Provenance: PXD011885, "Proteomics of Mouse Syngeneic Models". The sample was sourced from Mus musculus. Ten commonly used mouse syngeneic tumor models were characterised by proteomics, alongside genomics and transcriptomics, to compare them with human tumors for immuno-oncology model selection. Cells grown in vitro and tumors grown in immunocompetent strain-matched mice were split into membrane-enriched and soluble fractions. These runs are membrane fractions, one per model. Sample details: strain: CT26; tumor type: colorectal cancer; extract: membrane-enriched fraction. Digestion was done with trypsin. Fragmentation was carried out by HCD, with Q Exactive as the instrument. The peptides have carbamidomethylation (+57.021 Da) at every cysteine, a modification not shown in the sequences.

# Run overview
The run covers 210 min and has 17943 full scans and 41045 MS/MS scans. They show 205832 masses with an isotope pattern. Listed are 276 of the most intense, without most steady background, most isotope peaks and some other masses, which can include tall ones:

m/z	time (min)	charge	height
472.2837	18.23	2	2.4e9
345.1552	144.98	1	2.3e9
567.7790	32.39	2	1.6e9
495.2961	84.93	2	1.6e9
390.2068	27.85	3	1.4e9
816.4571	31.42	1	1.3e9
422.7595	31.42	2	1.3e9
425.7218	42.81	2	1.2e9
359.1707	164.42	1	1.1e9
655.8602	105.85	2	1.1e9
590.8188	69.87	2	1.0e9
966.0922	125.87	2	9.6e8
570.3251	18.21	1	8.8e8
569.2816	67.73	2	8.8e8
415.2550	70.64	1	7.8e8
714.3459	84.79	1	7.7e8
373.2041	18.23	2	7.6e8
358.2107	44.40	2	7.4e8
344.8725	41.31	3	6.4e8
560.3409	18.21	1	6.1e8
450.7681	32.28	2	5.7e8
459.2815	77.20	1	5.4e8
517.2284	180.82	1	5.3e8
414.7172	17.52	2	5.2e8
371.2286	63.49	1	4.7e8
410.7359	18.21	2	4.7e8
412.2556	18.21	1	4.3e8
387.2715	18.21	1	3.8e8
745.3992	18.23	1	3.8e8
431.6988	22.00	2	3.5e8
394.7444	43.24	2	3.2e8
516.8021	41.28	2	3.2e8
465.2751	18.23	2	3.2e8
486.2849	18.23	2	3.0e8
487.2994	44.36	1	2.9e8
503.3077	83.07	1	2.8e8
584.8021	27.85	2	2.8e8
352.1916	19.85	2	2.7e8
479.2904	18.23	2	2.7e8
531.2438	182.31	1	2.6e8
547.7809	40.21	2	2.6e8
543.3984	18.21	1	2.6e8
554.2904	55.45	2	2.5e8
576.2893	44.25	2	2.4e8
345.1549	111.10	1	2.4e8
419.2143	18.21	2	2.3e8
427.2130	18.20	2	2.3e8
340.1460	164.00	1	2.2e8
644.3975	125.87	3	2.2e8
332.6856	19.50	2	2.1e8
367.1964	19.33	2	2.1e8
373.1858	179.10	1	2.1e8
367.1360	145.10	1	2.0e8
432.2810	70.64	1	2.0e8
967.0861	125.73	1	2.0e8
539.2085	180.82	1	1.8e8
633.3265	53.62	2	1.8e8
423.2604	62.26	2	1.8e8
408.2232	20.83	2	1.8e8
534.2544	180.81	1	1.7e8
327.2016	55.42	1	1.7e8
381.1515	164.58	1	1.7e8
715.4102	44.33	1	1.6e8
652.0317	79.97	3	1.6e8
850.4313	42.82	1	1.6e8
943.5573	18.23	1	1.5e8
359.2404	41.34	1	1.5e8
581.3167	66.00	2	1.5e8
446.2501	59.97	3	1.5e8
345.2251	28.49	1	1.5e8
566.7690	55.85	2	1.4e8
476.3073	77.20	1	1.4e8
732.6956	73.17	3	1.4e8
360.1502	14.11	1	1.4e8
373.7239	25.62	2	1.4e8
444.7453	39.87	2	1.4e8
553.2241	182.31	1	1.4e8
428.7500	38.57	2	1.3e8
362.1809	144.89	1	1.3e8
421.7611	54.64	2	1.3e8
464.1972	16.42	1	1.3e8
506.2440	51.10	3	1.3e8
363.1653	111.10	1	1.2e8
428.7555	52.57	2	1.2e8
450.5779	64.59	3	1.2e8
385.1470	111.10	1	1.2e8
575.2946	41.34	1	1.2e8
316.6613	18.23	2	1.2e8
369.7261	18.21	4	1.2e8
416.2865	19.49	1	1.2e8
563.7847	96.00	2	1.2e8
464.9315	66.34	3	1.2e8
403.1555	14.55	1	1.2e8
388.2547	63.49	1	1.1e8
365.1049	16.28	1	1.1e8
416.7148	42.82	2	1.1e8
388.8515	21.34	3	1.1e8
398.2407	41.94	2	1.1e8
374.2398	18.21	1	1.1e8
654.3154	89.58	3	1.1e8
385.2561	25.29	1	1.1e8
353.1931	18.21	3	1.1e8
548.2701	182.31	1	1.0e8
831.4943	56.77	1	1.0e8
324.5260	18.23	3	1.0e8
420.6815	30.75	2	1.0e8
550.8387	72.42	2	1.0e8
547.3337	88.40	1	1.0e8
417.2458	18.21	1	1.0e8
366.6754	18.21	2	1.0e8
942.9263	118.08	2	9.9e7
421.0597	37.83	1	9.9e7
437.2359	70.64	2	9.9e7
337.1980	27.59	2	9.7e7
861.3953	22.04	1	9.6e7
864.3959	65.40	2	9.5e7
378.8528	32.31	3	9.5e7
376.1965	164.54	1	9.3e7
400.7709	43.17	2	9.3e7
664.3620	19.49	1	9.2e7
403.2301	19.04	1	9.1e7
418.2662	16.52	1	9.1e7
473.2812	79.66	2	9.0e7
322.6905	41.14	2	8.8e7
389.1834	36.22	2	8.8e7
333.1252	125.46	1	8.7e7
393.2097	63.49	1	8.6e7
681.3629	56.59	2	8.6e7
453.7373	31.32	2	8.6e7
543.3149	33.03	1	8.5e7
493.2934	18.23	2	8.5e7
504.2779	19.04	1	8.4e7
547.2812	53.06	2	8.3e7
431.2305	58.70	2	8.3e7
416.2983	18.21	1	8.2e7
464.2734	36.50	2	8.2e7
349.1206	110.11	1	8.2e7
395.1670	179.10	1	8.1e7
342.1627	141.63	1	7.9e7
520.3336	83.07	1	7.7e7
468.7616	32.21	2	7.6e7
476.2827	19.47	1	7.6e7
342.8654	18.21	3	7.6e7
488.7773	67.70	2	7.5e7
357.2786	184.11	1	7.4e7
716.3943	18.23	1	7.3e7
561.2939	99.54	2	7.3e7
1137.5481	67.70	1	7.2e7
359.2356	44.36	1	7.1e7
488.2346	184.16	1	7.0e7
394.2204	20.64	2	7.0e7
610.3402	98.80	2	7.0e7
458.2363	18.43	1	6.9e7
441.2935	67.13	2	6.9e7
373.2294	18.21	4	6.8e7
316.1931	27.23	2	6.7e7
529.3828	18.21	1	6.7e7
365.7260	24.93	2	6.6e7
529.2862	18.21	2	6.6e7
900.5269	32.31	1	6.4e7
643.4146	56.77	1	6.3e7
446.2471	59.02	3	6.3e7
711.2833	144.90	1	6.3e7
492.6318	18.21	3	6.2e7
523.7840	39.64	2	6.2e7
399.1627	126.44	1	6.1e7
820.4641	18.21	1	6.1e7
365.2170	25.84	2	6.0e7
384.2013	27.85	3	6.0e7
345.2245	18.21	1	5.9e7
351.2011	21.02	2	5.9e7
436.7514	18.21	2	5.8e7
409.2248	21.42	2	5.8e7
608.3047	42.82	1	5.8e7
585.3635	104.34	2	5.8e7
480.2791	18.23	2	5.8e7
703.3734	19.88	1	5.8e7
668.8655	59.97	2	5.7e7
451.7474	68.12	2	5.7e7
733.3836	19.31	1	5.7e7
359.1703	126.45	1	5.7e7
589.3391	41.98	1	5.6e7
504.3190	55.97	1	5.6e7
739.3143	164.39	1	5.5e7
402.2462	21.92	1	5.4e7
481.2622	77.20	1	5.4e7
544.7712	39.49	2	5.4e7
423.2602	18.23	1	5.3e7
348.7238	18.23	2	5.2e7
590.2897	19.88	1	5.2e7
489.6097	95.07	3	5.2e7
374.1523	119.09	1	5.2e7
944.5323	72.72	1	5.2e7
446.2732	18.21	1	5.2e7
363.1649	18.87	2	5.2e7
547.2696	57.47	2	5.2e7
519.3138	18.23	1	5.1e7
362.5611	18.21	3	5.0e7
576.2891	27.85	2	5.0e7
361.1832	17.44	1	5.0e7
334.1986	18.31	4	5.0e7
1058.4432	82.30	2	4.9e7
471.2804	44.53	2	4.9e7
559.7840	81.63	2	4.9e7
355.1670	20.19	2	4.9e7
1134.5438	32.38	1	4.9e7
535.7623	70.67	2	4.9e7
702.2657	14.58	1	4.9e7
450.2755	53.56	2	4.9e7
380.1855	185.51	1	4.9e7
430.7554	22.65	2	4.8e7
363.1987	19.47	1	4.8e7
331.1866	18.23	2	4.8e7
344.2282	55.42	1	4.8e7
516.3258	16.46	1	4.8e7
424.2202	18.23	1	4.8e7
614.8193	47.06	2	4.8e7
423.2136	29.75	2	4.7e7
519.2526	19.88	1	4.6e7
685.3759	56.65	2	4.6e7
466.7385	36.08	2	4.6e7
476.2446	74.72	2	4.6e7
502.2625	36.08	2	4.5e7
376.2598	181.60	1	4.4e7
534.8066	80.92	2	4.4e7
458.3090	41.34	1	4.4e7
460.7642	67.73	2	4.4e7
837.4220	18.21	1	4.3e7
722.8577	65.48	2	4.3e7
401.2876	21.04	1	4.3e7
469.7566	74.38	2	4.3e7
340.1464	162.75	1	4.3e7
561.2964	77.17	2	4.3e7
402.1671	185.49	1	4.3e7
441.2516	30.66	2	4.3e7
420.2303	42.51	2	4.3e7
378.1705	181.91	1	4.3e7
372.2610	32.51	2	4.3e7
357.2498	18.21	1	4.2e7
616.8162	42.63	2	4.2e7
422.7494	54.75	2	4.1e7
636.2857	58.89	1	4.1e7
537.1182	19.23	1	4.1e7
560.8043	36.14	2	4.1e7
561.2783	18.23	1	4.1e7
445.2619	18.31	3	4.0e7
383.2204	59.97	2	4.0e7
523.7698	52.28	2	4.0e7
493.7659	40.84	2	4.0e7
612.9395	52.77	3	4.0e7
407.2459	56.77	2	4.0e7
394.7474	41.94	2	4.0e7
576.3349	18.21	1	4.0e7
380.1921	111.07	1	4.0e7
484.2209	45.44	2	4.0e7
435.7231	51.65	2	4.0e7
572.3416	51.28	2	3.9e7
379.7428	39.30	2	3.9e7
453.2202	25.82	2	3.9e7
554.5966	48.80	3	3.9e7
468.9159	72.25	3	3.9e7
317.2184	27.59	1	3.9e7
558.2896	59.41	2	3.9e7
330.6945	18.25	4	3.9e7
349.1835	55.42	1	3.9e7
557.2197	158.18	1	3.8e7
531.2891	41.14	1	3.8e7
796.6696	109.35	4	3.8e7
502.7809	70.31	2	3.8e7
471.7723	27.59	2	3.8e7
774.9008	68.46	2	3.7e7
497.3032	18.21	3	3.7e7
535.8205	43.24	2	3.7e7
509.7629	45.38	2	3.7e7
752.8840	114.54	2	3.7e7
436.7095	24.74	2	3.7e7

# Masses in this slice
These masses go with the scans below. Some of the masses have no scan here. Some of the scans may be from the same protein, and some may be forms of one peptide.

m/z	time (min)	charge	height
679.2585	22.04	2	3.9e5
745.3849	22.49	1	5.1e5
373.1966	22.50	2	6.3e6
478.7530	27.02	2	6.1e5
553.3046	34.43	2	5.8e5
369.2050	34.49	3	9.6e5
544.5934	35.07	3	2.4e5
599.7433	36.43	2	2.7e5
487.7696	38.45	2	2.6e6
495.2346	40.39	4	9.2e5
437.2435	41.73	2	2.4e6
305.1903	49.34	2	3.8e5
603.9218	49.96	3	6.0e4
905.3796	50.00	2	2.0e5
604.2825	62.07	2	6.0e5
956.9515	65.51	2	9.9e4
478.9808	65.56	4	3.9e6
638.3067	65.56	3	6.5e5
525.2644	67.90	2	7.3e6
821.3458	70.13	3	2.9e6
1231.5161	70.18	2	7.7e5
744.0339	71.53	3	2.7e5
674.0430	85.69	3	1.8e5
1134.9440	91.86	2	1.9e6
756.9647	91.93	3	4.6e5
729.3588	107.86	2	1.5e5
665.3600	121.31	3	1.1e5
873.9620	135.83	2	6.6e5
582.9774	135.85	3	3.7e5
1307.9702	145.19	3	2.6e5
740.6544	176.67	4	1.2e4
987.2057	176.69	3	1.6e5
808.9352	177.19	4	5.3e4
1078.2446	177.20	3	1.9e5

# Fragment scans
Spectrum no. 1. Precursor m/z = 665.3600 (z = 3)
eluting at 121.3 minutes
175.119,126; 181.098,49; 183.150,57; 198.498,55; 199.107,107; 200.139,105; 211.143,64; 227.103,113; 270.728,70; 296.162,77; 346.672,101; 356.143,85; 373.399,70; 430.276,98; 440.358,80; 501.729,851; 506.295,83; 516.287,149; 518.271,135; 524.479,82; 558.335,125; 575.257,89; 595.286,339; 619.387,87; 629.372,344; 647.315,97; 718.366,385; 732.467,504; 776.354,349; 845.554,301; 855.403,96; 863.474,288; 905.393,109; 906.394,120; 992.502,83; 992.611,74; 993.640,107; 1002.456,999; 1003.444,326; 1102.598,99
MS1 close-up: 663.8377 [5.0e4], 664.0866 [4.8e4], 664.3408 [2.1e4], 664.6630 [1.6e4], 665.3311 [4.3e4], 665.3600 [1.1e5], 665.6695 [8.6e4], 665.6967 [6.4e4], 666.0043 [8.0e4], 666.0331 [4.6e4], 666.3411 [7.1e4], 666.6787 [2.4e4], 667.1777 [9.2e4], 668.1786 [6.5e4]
Annotated peaks: y1+ (175.119), internal PT-H2O (181.098), a2+ (183.150), internal PT (199.107), b2+ (211.143), internal PE (227.103), internal PPT (296.162), y9++ (501.729), b5+ (506.295), y5+ (518.271), y10++ (575.257), b6+ (619.387), y6+ (647.315), b7+ (732.467), y7+ (776.354), b8+ (845.554), y8+ (905.393), y8+ isotope (906.394), b9+ (992.611), y9+ (1002.456)
Possible identities: {"LPPTPLLLFPEEEATNGR": "very high"}

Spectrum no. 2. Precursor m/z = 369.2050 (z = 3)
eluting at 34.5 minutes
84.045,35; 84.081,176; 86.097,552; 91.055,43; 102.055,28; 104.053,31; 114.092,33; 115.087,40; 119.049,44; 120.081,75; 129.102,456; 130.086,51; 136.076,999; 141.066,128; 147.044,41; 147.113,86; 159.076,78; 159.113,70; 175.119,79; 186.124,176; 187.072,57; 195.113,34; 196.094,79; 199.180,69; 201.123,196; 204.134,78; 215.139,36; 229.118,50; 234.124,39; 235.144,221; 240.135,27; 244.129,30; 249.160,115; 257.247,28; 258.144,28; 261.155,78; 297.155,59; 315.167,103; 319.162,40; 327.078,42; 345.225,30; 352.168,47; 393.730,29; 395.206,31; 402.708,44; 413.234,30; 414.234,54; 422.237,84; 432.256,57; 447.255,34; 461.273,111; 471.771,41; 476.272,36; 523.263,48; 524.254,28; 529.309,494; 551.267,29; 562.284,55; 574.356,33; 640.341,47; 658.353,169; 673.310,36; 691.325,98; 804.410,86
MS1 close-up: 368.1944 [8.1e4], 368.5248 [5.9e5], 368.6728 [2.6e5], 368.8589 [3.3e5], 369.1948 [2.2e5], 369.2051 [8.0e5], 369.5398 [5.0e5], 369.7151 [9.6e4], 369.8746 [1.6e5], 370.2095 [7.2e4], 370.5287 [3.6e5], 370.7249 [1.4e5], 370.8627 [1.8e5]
Annotated peaks: imm E-H2O (84.045), imm K-NH3 (84.081), imm L/I (86.097), imm E (102.055), imm Y (136.076), y1+ (175.119), internal GK (186.124), a2+ (235.144), internal KE-H2O (240.135), internal KE (258.144), internal GKE-H2O (297.155), internal GKE (315.167), y3+ (345.225), y7++ (393.730), y8-H2O++ (413.234), internal VGKE (414.234), y8++ (422.237), y4+ (432.256), y9++ (471.771), y5+ (529.309), y6-H2O+ (640.341), y6+ (658.353)
Possible identities: {"YVGKEPSGLR": "very high"}

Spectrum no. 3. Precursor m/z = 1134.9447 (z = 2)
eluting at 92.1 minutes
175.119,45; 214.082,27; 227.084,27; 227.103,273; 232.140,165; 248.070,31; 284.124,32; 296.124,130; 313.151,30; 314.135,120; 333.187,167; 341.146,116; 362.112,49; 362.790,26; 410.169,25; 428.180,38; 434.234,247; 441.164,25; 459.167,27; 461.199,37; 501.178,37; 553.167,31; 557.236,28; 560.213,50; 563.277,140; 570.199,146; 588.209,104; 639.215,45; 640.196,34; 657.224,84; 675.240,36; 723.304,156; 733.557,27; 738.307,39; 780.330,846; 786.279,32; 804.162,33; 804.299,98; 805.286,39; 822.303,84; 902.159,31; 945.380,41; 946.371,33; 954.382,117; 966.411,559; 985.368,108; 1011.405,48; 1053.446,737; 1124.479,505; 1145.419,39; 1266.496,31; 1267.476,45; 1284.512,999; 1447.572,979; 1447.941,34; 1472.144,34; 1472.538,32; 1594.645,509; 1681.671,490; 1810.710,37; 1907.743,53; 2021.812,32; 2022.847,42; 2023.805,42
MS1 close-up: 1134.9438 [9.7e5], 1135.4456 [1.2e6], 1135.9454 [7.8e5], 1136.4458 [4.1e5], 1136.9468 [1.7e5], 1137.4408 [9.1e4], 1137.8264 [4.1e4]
Annotated peaks: y1+ (175.119), internal PE (227.103), y2+ (232.140), b2+ (248.070), internal GPE (284.124), internal PES-H2O (296.124), internal PES (314.135), y3+ (333.187), internal GGPE (341.146), b4+ (362.112), y4+ (434.234), b5+ (459.167), internal PESF (461.199), a6+ (560.213), y5+ (563.277), b6-H2O+ (570.199), b6+ (588.209), b7-H2O+ (657.224), b7+ (675.240), y6+ (723.304), y7+ (780.330), b8-H2O+ (804.299), b8+ (822.303), y16-H2O++ (945.380), y16++ (954.382), y8+ (966.411), b9+ (985.368), y18++ (1011.405), y9+ (1053.446), y10+ (1124.479), b10+ (1145.419), y11-H2O+ (1266.496), y11-NH3+ (1267.476), y11+ (1284.512), y12+ (1447.572), y13+ (1594.645), y14+ (1681.671), y15+ (1810.710), y16+ (1907.743), y18+ (2021.812)
Possible identities: {"SCGGPESFYCASWGCETTGR": "very high"}

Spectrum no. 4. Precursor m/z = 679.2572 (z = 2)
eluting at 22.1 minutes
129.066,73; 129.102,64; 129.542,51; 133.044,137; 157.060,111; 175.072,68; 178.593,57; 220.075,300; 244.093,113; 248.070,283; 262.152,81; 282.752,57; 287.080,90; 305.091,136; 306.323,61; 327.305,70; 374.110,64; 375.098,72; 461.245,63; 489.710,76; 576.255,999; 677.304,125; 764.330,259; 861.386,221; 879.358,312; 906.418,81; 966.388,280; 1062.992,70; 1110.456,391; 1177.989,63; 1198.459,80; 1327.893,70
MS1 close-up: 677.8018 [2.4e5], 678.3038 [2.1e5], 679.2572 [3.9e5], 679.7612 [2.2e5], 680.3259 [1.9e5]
Annotated peaks: a1+ (133.044), internal SS-H2O (157.060), internal SS (175.072), a2+ (220.075), b2+ (248.070), y2+ (262.152), b3-H2O+ (287.080), b3+ (305.091), b4-H2O+ (374.110), y5+ (576.255), y6+ (677.304), y7+ (764.330), y8+ (879.358), y9+ (966.388), y11+ (1110.456)
Possible identities: {"CSGSSDSTPGCSR": "very high"}

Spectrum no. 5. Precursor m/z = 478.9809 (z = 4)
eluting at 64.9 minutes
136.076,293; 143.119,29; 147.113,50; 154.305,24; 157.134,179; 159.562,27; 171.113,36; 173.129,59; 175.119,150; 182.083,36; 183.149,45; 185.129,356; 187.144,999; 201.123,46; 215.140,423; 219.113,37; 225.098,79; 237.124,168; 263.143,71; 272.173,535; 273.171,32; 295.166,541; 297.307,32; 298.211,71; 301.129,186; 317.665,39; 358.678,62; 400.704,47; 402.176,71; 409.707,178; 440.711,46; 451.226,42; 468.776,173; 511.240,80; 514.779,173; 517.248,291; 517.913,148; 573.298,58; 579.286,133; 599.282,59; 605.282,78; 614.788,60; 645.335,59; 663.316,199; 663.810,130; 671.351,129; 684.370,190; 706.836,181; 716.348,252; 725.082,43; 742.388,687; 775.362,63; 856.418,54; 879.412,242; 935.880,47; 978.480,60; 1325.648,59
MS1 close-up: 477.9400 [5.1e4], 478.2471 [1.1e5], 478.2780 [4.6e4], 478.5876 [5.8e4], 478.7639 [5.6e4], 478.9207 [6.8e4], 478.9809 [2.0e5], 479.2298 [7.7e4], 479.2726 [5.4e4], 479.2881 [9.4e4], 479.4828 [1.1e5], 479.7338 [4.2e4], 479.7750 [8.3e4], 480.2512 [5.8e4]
Annotated peaks: imm Y (136.076), a2+ (173.129), y1+ (175.119), b2+ (201.123), y5++ (358.678), internal TYH (402.176), y3+ (451.226), y12+++ (517.248), y4+ (579.286), b10++ (599.282), y14+++ (605.282), y9++ (614.788), y10++ (663.316), y11++ (706.836), y5+ (716.348), y12++ (775.362), y6+ (879.412), y7+ (978.480)
Possible identities: {"VTYHSPSYVYHQFER": "very high"}

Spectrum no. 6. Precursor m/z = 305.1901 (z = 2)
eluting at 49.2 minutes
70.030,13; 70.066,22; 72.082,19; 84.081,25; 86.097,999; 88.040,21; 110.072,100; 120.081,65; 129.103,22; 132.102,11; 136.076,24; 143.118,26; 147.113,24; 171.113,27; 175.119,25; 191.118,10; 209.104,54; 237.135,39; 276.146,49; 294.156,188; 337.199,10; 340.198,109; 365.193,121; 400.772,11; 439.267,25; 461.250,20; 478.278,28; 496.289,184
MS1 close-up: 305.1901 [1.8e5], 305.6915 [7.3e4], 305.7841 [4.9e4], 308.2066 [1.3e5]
Annotated peaks: no ion series assigned
Possible identities: unassigned

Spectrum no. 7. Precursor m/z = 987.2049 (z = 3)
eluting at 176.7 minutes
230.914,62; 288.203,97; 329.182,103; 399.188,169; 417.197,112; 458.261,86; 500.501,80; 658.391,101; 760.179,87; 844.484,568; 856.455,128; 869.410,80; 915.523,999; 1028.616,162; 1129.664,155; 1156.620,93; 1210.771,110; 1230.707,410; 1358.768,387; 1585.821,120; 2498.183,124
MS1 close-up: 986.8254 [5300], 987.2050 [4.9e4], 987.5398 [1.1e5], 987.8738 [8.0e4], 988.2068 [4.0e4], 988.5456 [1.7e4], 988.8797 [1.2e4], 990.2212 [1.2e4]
Annotated peaks: y2+ (288.203), internal QTV (329.182), b4-H2O+ (399.188), b4+ (417.197), y8++ (458.261), y5+ (658.391), y7+ (844.484), b9-H2O+ (856.455), y8+ (915.523), y9+ (1028.616), y10+ (1129.664), y11+ (1230.707), y12+ (1358.768)
Possible identities: {"SLSELSGTVAQTVTQVQTTLASVQELLR": "high"}

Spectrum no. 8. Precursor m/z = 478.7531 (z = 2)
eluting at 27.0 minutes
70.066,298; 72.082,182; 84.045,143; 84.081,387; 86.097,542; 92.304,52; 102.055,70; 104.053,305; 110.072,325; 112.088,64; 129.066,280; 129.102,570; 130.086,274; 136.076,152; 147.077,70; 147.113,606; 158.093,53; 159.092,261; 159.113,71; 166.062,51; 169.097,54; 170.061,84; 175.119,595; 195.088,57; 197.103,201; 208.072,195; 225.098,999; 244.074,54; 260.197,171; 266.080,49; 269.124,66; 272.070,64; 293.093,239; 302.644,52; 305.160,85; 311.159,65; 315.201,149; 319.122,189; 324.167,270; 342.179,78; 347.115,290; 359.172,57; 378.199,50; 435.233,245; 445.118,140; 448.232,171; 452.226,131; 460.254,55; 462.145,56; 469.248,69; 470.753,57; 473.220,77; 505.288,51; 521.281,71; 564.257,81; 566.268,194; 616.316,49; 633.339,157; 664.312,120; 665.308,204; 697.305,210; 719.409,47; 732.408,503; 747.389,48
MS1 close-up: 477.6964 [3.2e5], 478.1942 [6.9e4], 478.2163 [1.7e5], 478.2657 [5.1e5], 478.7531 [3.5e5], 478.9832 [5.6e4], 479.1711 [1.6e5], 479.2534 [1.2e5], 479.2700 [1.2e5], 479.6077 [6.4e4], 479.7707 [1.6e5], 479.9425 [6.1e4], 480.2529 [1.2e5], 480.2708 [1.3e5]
Annotated peaks: imm V (72.082), imm Q-NH3 (84.045), imm K-NH3 (84.081), imm L/I (86.097), imm M (104.053), imm H (110.072), y1-H2O+ (129.102), y1-NH3+ (130.086), y1+ (147.113), a2+ (197.103), b2+ (225.098), y2+ (260.197), b3+ (324.167), internal VQN (342.179), internal NMI (359.172), y7++ (435.233), b4+ (452.226), internal VQNM (473.220), b5+ (566.268), y5-NH3+ (616.316), y5+ (633.339), b6+ (697.305), y6+ (732.408)
Possible identities: {"SHVQNMIK": "very high"}

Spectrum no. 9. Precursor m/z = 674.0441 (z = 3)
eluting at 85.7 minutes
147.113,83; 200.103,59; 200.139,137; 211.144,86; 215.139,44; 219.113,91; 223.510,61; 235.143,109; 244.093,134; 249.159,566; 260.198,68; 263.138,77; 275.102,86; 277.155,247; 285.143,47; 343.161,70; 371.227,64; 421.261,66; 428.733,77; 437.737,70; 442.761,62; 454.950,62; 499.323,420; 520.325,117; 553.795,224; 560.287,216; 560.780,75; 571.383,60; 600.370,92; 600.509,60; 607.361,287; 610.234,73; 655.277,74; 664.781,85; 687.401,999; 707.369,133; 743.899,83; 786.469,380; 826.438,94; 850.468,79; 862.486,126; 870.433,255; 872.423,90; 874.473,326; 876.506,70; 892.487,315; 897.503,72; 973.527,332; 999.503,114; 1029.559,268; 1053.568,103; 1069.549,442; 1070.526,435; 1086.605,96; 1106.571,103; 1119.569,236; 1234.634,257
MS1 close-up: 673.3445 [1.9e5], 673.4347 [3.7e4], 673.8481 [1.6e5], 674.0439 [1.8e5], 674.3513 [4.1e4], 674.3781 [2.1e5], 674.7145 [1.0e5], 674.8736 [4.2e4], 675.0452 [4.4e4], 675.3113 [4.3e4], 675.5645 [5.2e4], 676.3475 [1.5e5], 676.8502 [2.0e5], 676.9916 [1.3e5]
Annotated peaks: y1+ (147.113), y2-H2O+ (200.139), internal PL (211.144), internal DQ (244.093), internal VDQ (343.161), b4+ (421.261), b9-H2O++ (437.737), y5+ (499.323), b5+ (520.325), b11++ (553.795), y6+ (600.370), b6+ (607.361), y7+ (687.401), y14++ (707.369), y8+ (786.469), b9-H2O+ (874.473), b9+ (892.487), y9-NH3+ (897.503), b10-H2O+ (973.527), y10+ (1029.559), b11+ (1106.571), b12+ (1234.634)
Possible identities: {"LGLHVSPSTVDQVSTPLAAK": "very high"}

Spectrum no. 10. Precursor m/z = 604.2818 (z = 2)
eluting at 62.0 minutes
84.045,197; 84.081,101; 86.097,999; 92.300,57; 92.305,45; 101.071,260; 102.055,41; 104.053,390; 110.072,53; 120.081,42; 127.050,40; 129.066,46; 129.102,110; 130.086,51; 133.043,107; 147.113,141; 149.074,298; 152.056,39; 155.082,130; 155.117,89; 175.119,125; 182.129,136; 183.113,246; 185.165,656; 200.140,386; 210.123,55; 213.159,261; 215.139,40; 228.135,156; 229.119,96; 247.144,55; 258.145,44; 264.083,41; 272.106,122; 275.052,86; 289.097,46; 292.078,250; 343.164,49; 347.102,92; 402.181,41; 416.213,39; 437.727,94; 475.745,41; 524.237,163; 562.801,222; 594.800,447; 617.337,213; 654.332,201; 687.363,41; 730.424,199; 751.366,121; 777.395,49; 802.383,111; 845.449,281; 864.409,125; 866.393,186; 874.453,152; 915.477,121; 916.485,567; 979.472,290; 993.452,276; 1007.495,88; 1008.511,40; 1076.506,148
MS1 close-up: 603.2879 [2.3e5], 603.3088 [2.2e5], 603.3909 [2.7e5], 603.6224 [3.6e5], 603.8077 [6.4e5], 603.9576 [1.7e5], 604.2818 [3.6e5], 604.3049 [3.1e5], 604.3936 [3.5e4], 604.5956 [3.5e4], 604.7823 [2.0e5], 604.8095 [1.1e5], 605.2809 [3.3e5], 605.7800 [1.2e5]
Annotated peaks: imm Q-NH3 (84.045), imm L/I (86.097), imm Q (101.071), imm M (104.053), imm C(cam) (133.043), y1+ (175.119), a2+ (264.083), b2+ (292.078), internal CAD (347.102), y5+ (617.337), y6+ (730.424), y7+ (845.449), y8+ (916.485), y9+ (1076.506)
Possible identities: {"MCADLSQNLR": "very high"}

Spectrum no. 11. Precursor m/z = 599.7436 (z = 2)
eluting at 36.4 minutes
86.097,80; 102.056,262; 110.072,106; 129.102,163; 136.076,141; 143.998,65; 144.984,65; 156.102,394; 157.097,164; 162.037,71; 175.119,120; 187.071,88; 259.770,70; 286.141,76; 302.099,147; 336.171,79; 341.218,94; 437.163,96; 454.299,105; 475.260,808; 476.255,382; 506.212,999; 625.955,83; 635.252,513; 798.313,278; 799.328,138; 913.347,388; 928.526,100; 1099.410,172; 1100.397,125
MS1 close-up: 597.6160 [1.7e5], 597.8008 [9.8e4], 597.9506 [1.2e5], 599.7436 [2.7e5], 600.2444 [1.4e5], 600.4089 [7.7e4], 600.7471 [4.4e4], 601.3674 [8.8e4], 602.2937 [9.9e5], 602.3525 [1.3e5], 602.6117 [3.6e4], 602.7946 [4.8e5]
Annotated peaks: imm E (102.056), a2+ (129.102), imm Y (136.076), b2+ (157.097), y1+ (175.119), internal GE (187.071), b3+ (286.141), internal GED (302.099), y5+ (506.212), y6+ (635.252), y7+ (798.313), y8+ (913.347), y10+ (1099.410)
Possible identities: {"VGEDYEGGGCR": "very high"}

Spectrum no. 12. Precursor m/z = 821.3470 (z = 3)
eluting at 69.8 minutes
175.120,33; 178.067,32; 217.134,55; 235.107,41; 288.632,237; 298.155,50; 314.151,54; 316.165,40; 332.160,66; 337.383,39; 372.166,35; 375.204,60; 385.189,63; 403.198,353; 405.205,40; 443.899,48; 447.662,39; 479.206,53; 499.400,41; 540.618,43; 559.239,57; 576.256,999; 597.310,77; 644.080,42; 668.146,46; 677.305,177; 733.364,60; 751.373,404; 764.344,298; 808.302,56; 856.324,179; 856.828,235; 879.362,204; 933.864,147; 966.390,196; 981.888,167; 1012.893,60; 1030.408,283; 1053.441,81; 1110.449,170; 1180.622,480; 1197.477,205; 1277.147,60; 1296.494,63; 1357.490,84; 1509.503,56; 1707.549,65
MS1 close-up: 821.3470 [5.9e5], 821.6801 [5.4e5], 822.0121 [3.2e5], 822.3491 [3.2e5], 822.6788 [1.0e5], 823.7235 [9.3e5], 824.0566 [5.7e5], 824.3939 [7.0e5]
Against scan 4, the neutral mass is about 1104.52 Da heavier. The peaks in common include that scan's y5+, y6+, y7+, y8+, y9+ and y11+.
Annotated peaks: y1+ (175.120), internal FS (235.107), y5++ (288.632), b3-H2O+ (298.155), internal PFS-H2O (314.151), b3+ (316.165), internal PFS (332.160), a4+ (375.204), b4-H2O+ (385.189), b4+ (403.198), y4+ (479.206), y5-NH3+ (559.239), y5+ (576.256), b6+ (597.310), y6+ (677.305), b8-H2O+ (733.364), b8+ (751.373), y7+ (764.344), y16++ (856.324), y16++ isotope (856.828), y8+ (879.362), y9+ (966.390), y19++ (981.888), y20++ (1030.408), y10+ (1053.441), y11+ (1110.449), y12+ (1197.477), y13+ (1357.490)
Possible identities: {"APFSPPPGPPCCSGSSDSTPGCSR": "very high"}

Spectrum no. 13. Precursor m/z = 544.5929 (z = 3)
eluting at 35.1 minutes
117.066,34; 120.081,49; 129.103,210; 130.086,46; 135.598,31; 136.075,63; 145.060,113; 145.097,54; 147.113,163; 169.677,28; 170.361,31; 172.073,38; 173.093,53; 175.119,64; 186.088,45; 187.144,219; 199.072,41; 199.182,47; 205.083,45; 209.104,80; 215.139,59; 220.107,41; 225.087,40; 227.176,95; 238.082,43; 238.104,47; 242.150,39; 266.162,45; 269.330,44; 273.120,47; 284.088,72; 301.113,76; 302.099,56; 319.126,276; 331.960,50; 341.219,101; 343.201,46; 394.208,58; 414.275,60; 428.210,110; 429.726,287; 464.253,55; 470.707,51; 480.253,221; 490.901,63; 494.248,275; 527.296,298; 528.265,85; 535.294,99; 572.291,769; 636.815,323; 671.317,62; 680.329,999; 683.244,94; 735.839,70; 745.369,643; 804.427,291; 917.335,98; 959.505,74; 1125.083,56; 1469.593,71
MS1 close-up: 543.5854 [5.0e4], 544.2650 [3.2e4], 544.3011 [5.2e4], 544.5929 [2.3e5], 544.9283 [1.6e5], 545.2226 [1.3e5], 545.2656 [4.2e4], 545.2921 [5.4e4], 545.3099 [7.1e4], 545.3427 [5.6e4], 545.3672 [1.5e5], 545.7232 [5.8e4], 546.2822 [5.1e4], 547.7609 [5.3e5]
Annotated peaks: a2+ (117.066), b2+ (145.060), y1+ (175.119), b3+ (273.120), y6++ (394.208), y7++ (429.726), y8++ (494.248), y10++ (572.291), y11++ (636.815), y12++ (680.329), y13-NH3++ (735.839)
Possible identities: {"SGQSEGVEAPEETRR": "very high"}

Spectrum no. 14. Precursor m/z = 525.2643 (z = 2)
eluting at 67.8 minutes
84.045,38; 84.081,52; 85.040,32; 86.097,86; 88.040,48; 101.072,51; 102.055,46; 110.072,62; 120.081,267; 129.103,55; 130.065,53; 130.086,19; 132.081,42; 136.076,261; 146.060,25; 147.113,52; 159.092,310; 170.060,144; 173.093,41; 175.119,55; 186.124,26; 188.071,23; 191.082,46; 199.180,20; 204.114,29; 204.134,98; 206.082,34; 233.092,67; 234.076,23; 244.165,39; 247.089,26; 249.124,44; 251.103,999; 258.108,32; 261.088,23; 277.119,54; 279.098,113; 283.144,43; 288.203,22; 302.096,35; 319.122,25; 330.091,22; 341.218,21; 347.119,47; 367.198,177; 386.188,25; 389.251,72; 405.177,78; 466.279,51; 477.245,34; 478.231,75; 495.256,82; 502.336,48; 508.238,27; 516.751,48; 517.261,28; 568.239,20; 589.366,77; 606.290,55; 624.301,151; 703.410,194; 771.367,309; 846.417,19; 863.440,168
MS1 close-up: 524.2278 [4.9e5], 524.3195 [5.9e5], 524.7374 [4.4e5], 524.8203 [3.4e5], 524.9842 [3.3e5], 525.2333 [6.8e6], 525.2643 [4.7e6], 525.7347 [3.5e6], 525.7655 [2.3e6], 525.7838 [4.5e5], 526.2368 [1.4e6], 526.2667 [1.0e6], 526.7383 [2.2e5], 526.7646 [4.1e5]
Annotated peaks: imm L/I (86.097), imm W (159.092), y1+ (175.119), y2+ (288.203), a2+ (319.122), b2+ (347.119), y3+ (389.251), y4+ (502.336), precursor-NH3++ (516.751), y5+ (589.366), y6+ (703.410), y7-NH3+ (846.417), y7+ (863.440)
Possible identities: {"WCNSLTIR": "very high"}
Probable co-eluting peptide: DYFEQYGK, 2+, precursor 525.23. Ions: y1+ (147.113), y2+ (204.134), b2+ (279.098), y3+ (367.198), y4+ (495.256), y5+ (624.301), y6+ (771.367)

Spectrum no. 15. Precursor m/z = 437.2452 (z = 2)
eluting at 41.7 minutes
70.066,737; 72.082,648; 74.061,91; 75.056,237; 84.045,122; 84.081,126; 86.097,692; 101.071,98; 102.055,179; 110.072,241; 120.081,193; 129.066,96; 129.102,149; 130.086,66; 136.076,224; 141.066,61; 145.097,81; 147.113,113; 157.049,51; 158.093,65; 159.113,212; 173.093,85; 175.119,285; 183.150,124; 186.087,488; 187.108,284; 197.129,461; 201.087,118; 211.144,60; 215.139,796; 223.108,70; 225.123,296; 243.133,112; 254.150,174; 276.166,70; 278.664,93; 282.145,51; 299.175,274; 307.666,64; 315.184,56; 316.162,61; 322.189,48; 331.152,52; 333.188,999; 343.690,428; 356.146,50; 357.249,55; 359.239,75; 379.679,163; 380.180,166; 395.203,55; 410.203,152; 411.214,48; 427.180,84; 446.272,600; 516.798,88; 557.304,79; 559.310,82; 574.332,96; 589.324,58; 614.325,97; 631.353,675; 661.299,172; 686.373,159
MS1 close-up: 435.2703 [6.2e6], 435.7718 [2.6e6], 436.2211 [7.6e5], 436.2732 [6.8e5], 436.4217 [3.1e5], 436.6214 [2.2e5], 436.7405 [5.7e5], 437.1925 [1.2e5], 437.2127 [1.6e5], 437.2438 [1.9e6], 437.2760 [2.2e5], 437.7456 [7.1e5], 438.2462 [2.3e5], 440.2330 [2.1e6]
Annotated peaks: imm T (74.061), imm E-H2O (84.045), imm L/I (86.097), imm Q (101.071), a1+ (102.055), y1-NH3+ (158.093), y1+ (175.119), internal GQ (186.087), a2+ (215.139), b2-H2O+ (225.123), b2+ (243.133), y2+ (276.166), y5-H2O++ (278.664), b3-H2O+ (282.145), y6-NH3++ (307.666), y3-NH3+ (316.162), y3+ (333.188), b4-H2O+ (410.203), y4+ (446.272), y5-NH3+ (557.304), y5+ (574.332), y6-NH3+ (614.325), y6+ (631.353)
Possible identities: {"ELGQIGTR": "very high"}

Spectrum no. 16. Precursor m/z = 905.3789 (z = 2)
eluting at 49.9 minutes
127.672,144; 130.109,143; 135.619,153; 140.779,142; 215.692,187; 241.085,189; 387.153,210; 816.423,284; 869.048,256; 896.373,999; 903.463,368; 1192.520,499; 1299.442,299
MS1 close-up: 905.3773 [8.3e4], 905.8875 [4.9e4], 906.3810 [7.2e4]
Annotated peaks: b2-NH3+ (241.085), b3+ (387.153), y9+ (816.423), precursor-H2O++ (896.373), y10+ (903.463), y12+ (1192.520)
Possible identities: {"QEECACESSALQGAGGR": "high"}

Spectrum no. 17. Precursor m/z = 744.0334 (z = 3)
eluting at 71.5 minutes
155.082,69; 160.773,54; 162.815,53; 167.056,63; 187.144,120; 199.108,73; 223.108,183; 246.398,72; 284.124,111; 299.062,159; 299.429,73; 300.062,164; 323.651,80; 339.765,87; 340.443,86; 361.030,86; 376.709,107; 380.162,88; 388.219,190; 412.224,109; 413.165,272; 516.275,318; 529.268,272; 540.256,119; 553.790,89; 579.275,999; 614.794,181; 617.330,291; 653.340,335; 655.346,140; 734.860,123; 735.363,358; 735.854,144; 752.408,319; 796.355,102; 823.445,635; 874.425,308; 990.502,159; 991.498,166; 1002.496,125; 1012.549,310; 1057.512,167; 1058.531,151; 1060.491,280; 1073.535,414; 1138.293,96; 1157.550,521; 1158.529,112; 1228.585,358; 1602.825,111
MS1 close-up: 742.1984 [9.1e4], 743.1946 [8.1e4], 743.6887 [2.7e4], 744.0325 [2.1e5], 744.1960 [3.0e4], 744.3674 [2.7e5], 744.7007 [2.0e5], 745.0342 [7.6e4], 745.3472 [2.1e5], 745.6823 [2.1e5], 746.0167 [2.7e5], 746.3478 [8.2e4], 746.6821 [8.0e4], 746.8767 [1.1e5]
Annotated peaks: internal PG (155.082), a2+ (223.108), internal PGE (284.124), y4+ (388.219), internal PGEE (413.165), y6+ (516.275), internal PAYAH (540.256), y13++ (579.275), y14++ (614.794), y7+ (617.330), internal PAYAHL (653.340), y10+ (874.425), y21++ (990.502), b9+ (1002.496), y12+ (1060.491), b10+ (1073.535), y13+ (1157.550), y14+ (1228.585)
Possible identities: {"YSPAYAHLVAPGEEGATGAGPSK": "high"}

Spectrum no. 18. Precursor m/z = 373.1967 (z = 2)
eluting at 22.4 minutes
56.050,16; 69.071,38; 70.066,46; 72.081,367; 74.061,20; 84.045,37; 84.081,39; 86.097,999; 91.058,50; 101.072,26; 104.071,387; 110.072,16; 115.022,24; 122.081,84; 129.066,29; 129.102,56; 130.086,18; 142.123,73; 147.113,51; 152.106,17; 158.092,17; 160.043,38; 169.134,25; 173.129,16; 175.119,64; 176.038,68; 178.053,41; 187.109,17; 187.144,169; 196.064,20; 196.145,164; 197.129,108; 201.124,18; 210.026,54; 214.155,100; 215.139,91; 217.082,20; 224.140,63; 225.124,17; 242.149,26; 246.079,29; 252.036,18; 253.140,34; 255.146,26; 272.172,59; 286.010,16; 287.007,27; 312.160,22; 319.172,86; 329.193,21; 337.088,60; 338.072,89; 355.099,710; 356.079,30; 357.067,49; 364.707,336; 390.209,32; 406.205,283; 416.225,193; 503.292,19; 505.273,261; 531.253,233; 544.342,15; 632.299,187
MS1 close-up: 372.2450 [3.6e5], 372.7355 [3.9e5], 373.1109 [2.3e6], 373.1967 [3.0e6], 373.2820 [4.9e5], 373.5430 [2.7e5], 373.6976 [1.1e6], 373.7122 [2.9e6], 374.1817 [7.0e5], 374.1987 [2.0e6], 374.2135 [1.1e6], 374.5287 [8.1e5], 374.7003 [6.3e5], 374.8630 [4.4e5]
Annotated peaks: imm P (70.066), imm T (74.061), imm L/I (86.097), y1-NH3+ (158.092), y1+ (175.119), a2+ (187.144), b2-H2O+ (197.129), b2+ (215.139), y2-NH3+ (255.146), y2+ (272.172), y3+ (329.193), y4+ (416.225), y5+ (531.253), y6+ (632.299)
Possible identities: {"ITDSGPR": "very high"}

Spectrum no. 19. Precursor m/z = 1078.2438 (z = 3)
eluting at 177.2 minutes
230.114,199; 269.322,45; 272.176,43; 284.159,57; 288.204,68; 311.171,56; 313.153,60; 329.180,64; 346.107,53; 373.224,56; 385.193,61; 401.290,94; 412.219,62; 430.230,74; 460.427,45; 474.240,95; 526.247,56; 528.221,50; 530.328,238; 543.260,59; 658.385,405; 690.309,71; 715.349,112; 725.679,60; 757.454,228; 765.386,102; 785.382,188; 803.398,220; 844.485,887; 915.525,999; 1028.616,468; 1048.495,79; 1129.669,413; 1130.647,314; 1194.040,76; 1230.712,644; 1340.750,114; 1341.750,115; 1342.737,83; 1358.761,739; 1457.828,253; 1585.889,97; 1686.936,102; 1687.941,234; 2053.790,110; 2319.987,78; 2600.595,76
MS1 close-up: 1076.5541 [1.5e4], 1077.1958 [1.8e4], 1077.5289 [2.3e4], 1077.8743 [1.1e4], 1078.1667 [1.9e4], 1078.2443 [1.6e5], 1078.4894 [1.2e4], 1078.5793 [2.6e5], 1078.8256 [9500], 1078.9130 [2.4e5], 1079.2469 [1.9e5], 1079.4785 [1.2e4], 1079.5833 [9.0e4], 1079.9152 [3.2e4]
Compared with scan 7, this peptide measures about 273.12 Da heavier. Recurring here: scan 7's y2+, y5+, y7+, y8+, y9+, y10+, y11+ and y12+. Shifted by that mass: scan 7's b4+ to 690.309 (b7+ here).
Annotated peaks: internal QT (230.114), y2+ (288.204), internal QTV-H2O (311.171), internal QTV (329.180), y3+ (401.290), internal QTVT (430.230), b5+ (474.240), y4+ (530.328), b6-H2O+ (543.260), y5+ (658.385), b7+ (690.309), y6+ (757.454), b8-H2O+ (785.382), b8+ (803.398), y7+ (844.485), y8+ (915.525), y9+ (1028.616), b11+ (1048.495), y10+ (1129.669), y11+ (1230.712), y12-H2O+ (1340.750), y12-NH3+ (1341.750), y12+ (1358.761), y13+ (1457.828), y14+ (1585.889), y15+ (1686.936)
Possible identities: {"MAASLSELSGTVAQTVTQVQTTLASVQELLR": "very high"}

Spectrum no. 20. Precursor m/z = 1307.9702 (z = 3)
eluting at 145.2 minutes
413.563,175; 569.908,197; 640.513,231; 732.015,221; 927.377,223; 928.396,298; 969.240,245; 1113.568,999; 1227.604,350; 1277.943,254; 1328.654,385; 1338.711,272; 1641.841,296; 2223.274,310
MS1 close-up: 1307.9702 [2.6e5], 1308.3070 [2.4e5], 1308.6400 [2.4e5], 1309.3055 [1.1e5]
Annotated peaks: b8+ (927.377), y11+ (1113.568), y12+ (1227.604), y13+ (1328.654), y16+ (1641.841)
Possible identities: {"VMYDFAAEPGNNELTVTEGEIITVTNPNVGGGWLEGK": "low"}

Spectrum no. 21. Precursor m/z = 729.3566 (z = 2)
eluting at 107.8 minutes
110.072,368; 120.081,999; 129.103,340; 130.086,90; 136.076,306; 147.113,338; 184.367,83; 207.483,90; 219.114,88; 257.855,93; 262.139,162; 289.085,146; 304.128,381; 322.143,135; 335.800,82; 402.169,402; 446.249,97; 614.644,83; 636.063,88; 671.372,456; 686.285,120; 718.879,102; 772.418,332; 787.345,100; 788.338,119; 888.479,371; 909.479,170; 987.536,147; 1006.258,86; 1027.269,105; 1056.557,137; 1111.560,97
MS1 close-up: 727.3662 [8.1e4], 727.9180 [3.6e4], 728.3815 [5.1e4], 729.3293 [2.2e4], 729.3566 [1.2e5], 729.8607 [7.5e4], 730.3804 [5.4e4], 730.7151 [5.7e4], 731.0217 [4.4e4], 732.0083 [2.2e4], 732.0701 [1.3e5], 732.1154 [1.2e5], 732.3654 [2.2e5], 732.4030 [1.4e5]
Annotated peaks: imm H (110.072), imm F (120.081), y1-H2O+ (129.103), y1-NH3+ (130.086), y1+ (147.113), y2+ (262.139), b2+ (289.085), b3+ (402.169), y7+ (671.372), y8+ (772.418), b6+ (787.345), y9+ (909.479), y10+ (1056.557)
Possible identities: {"(+42.01)-MDLFHTPAGALDK": "very high"}

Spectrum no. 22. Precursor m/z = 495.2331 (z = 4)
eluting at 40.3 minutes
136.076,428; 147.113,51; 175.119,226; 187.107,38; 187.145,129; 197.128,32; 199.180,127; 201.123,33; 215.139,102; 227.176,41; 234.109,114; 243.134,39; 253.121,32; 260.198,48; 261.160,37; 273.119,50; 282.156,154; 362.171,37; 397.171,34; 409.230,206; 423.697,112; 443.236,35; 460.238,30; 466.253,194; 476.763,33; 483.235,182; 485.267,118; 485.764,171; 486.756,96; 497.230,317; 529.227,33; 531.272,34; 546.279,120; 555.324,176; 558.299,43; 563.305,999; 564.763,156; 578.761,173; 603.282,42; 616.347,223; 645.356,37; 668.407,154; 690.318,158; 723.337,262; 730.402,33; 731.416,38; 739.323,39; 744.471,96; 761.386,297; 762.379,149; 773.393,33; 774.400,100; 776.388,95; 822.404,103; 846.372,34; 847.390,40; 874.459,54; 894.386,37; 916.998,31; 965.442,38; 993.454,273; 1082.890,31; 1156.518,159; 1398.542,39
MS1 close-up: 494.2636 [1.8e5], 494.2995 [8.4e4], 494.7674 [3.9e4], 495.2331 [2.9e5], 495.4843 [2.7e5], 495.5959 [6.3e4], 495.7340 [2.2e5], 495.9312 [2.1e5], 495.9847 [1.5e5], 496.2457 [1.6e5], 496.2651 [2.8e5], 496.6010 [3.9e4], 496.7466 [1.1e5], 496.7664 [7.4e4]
Annotated peaks: imm Y (136.076), y1+ (175.119), b2+ (201.123), y5++ (282.156), y6++ (362.171), y3+ (409.230), b8++ (423.697), y4+ (466.253), b9++ (497.230), b5+ (546.279), y5+ (563.305), b10++ (578.761), y6+ (723.337), y7+ (822.404), b9+ (993.454), b10+ (1156.518)
Possible identities: {"VTHAHNEGFYVCPGPHR": "very high"}

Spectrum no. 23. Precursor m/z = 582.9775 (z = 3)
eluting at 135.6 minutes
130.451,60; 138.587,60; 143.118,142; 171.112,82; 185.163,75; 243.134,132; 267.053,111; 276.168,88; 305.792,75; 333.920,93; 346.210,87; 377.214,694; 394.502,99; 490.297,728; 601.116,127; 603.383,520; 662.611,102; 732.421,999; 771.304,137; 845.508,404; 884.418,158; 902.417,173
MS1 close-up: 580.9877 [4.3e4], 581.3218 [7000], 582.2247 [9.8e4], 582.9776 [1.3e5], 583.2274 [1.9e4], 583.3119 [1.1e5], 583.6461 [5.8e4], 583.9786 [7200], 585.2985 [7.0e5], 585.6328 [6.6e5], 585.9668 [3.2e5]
Annotated peaks: y2++ (138.587), a2+ (143.118), b2+ (171.112), internal IE (243.134), y2+ (276.168), y3+ (377.214), y4+ (490.297), y5+ (603.383), y6+ (732.421), y7+ (845.508), b9+ (902.417)
Possible identities: {"GLGTDEDTLIEILTTR": "high"}

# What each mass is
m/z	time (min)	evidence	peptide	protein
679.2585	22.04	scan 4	CSGSSDSTPGCSR	env
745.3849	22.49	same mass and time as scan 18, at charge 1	ITDSGPR	env
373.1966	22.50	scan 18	ITDSGPR	env
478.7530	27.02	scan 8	SHVQNMIK	Rpl9
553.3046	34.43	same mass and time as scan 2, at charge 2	YVGKEPSGLR	Gls
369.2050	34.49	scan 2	YVGKEPSGLR	Gls
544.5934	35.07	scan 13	SGQSEGVEAPEETRR	Apobr
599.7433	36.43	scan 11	VGEDYEGGGCR	Plod1
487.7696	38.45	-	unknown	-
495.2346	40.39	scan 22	VTHAHNEGFYVCPGPHR	env
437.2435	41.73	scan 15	ELGQIGTR	Aup1
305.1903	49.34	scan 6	unknown	-
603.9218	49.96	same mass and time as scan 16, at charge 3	QEECACESSALQGAGGR	Zfyve27
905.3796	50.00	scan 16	QEECACESSALQGAGGR	Zfyve27
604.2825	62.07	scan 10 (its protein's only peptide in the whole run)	MCADLSQNLR	H60a (rests on one peptide)
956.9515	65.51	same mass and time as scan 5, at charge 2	VTYHSPSYVYHQFER	env
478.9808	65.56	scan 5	VTYHSPSYVYHQFER	env
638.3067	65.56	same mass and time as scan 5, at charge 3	VTYHSPSYVYHQFER	env
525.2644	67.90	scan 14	WCNSLTIR	env
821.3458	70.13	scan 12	APFSPPPGPPCCSGSSDSTPGCSR	env
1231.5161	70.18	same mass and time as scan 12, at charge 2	APFSPPPGPPCCSGSSDSTPGCSR	env
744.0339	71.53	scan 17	YSPAYAHLVAPGEEGATGAGPSK	Pex5
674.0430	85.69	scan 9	LGLHVSPSTVDQVSTPLAAK	Baz1a
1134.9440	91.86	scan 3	SCGGPESFYCASWGCETTGR	env
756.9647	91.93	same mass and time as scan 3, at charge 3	SCGGPESFYCASWGCETTGR	env
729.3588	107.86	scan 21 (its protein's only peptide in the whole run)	(+42.01)-MDLFHTPAGALDK	Oas3 (rests on one peptide)
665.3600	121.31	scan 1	LPPTPLLLFPEEEATNGR	Aup1
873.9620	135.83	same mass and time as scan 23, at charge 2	GLGTDEDTLIEILTTR	Anxa1
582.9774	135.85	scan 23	GLGTDEDTLIEILTTR	Anxa1
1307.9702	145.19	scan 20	VMYDFAAEPGNNELTVTEGEIITVTNPNVGGGWLEGK (uncertain)	Snx9, if the peptide is right
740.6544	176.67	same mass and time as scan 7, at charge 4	SLSELSGTVAQTVTQVQTTLASVQELLR	Pex14
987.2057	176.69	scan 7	SLSELSGTVAQTVTQVQTTLASVQELLR	Pex14
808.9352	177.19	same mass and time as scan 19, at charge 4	MAASLSELSGTVAQTVTQVQTTLASVQELLR	Pex14
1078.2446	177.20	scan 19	MAASLSELSGTVAQTVTQVQTTLASVQELLR	Pex14

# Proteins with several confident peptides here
- Scans 1 and 15: 2 peptides of Lipid droplet-regulating VLDL assembly factor AUP1 (Aup1, P70295). These scans cover residues 151-168 and 251-258 of its 410 residues.
- Scans 3, 4, 5, 12, 14, 18 and 22: 7 peptides of Envelope glycoprotein (env, Q60589). These scans cover residues 93-116, 141-157, 163-182, 214-221, 259-265 and 450-464 of its 669 residues.
- Scans 7 and 19: 2 peptides of Peroxisomal membrane protein PEX14 (Pex14, Q9R0A0). These scans cover residues 148-178 of its 376 residues.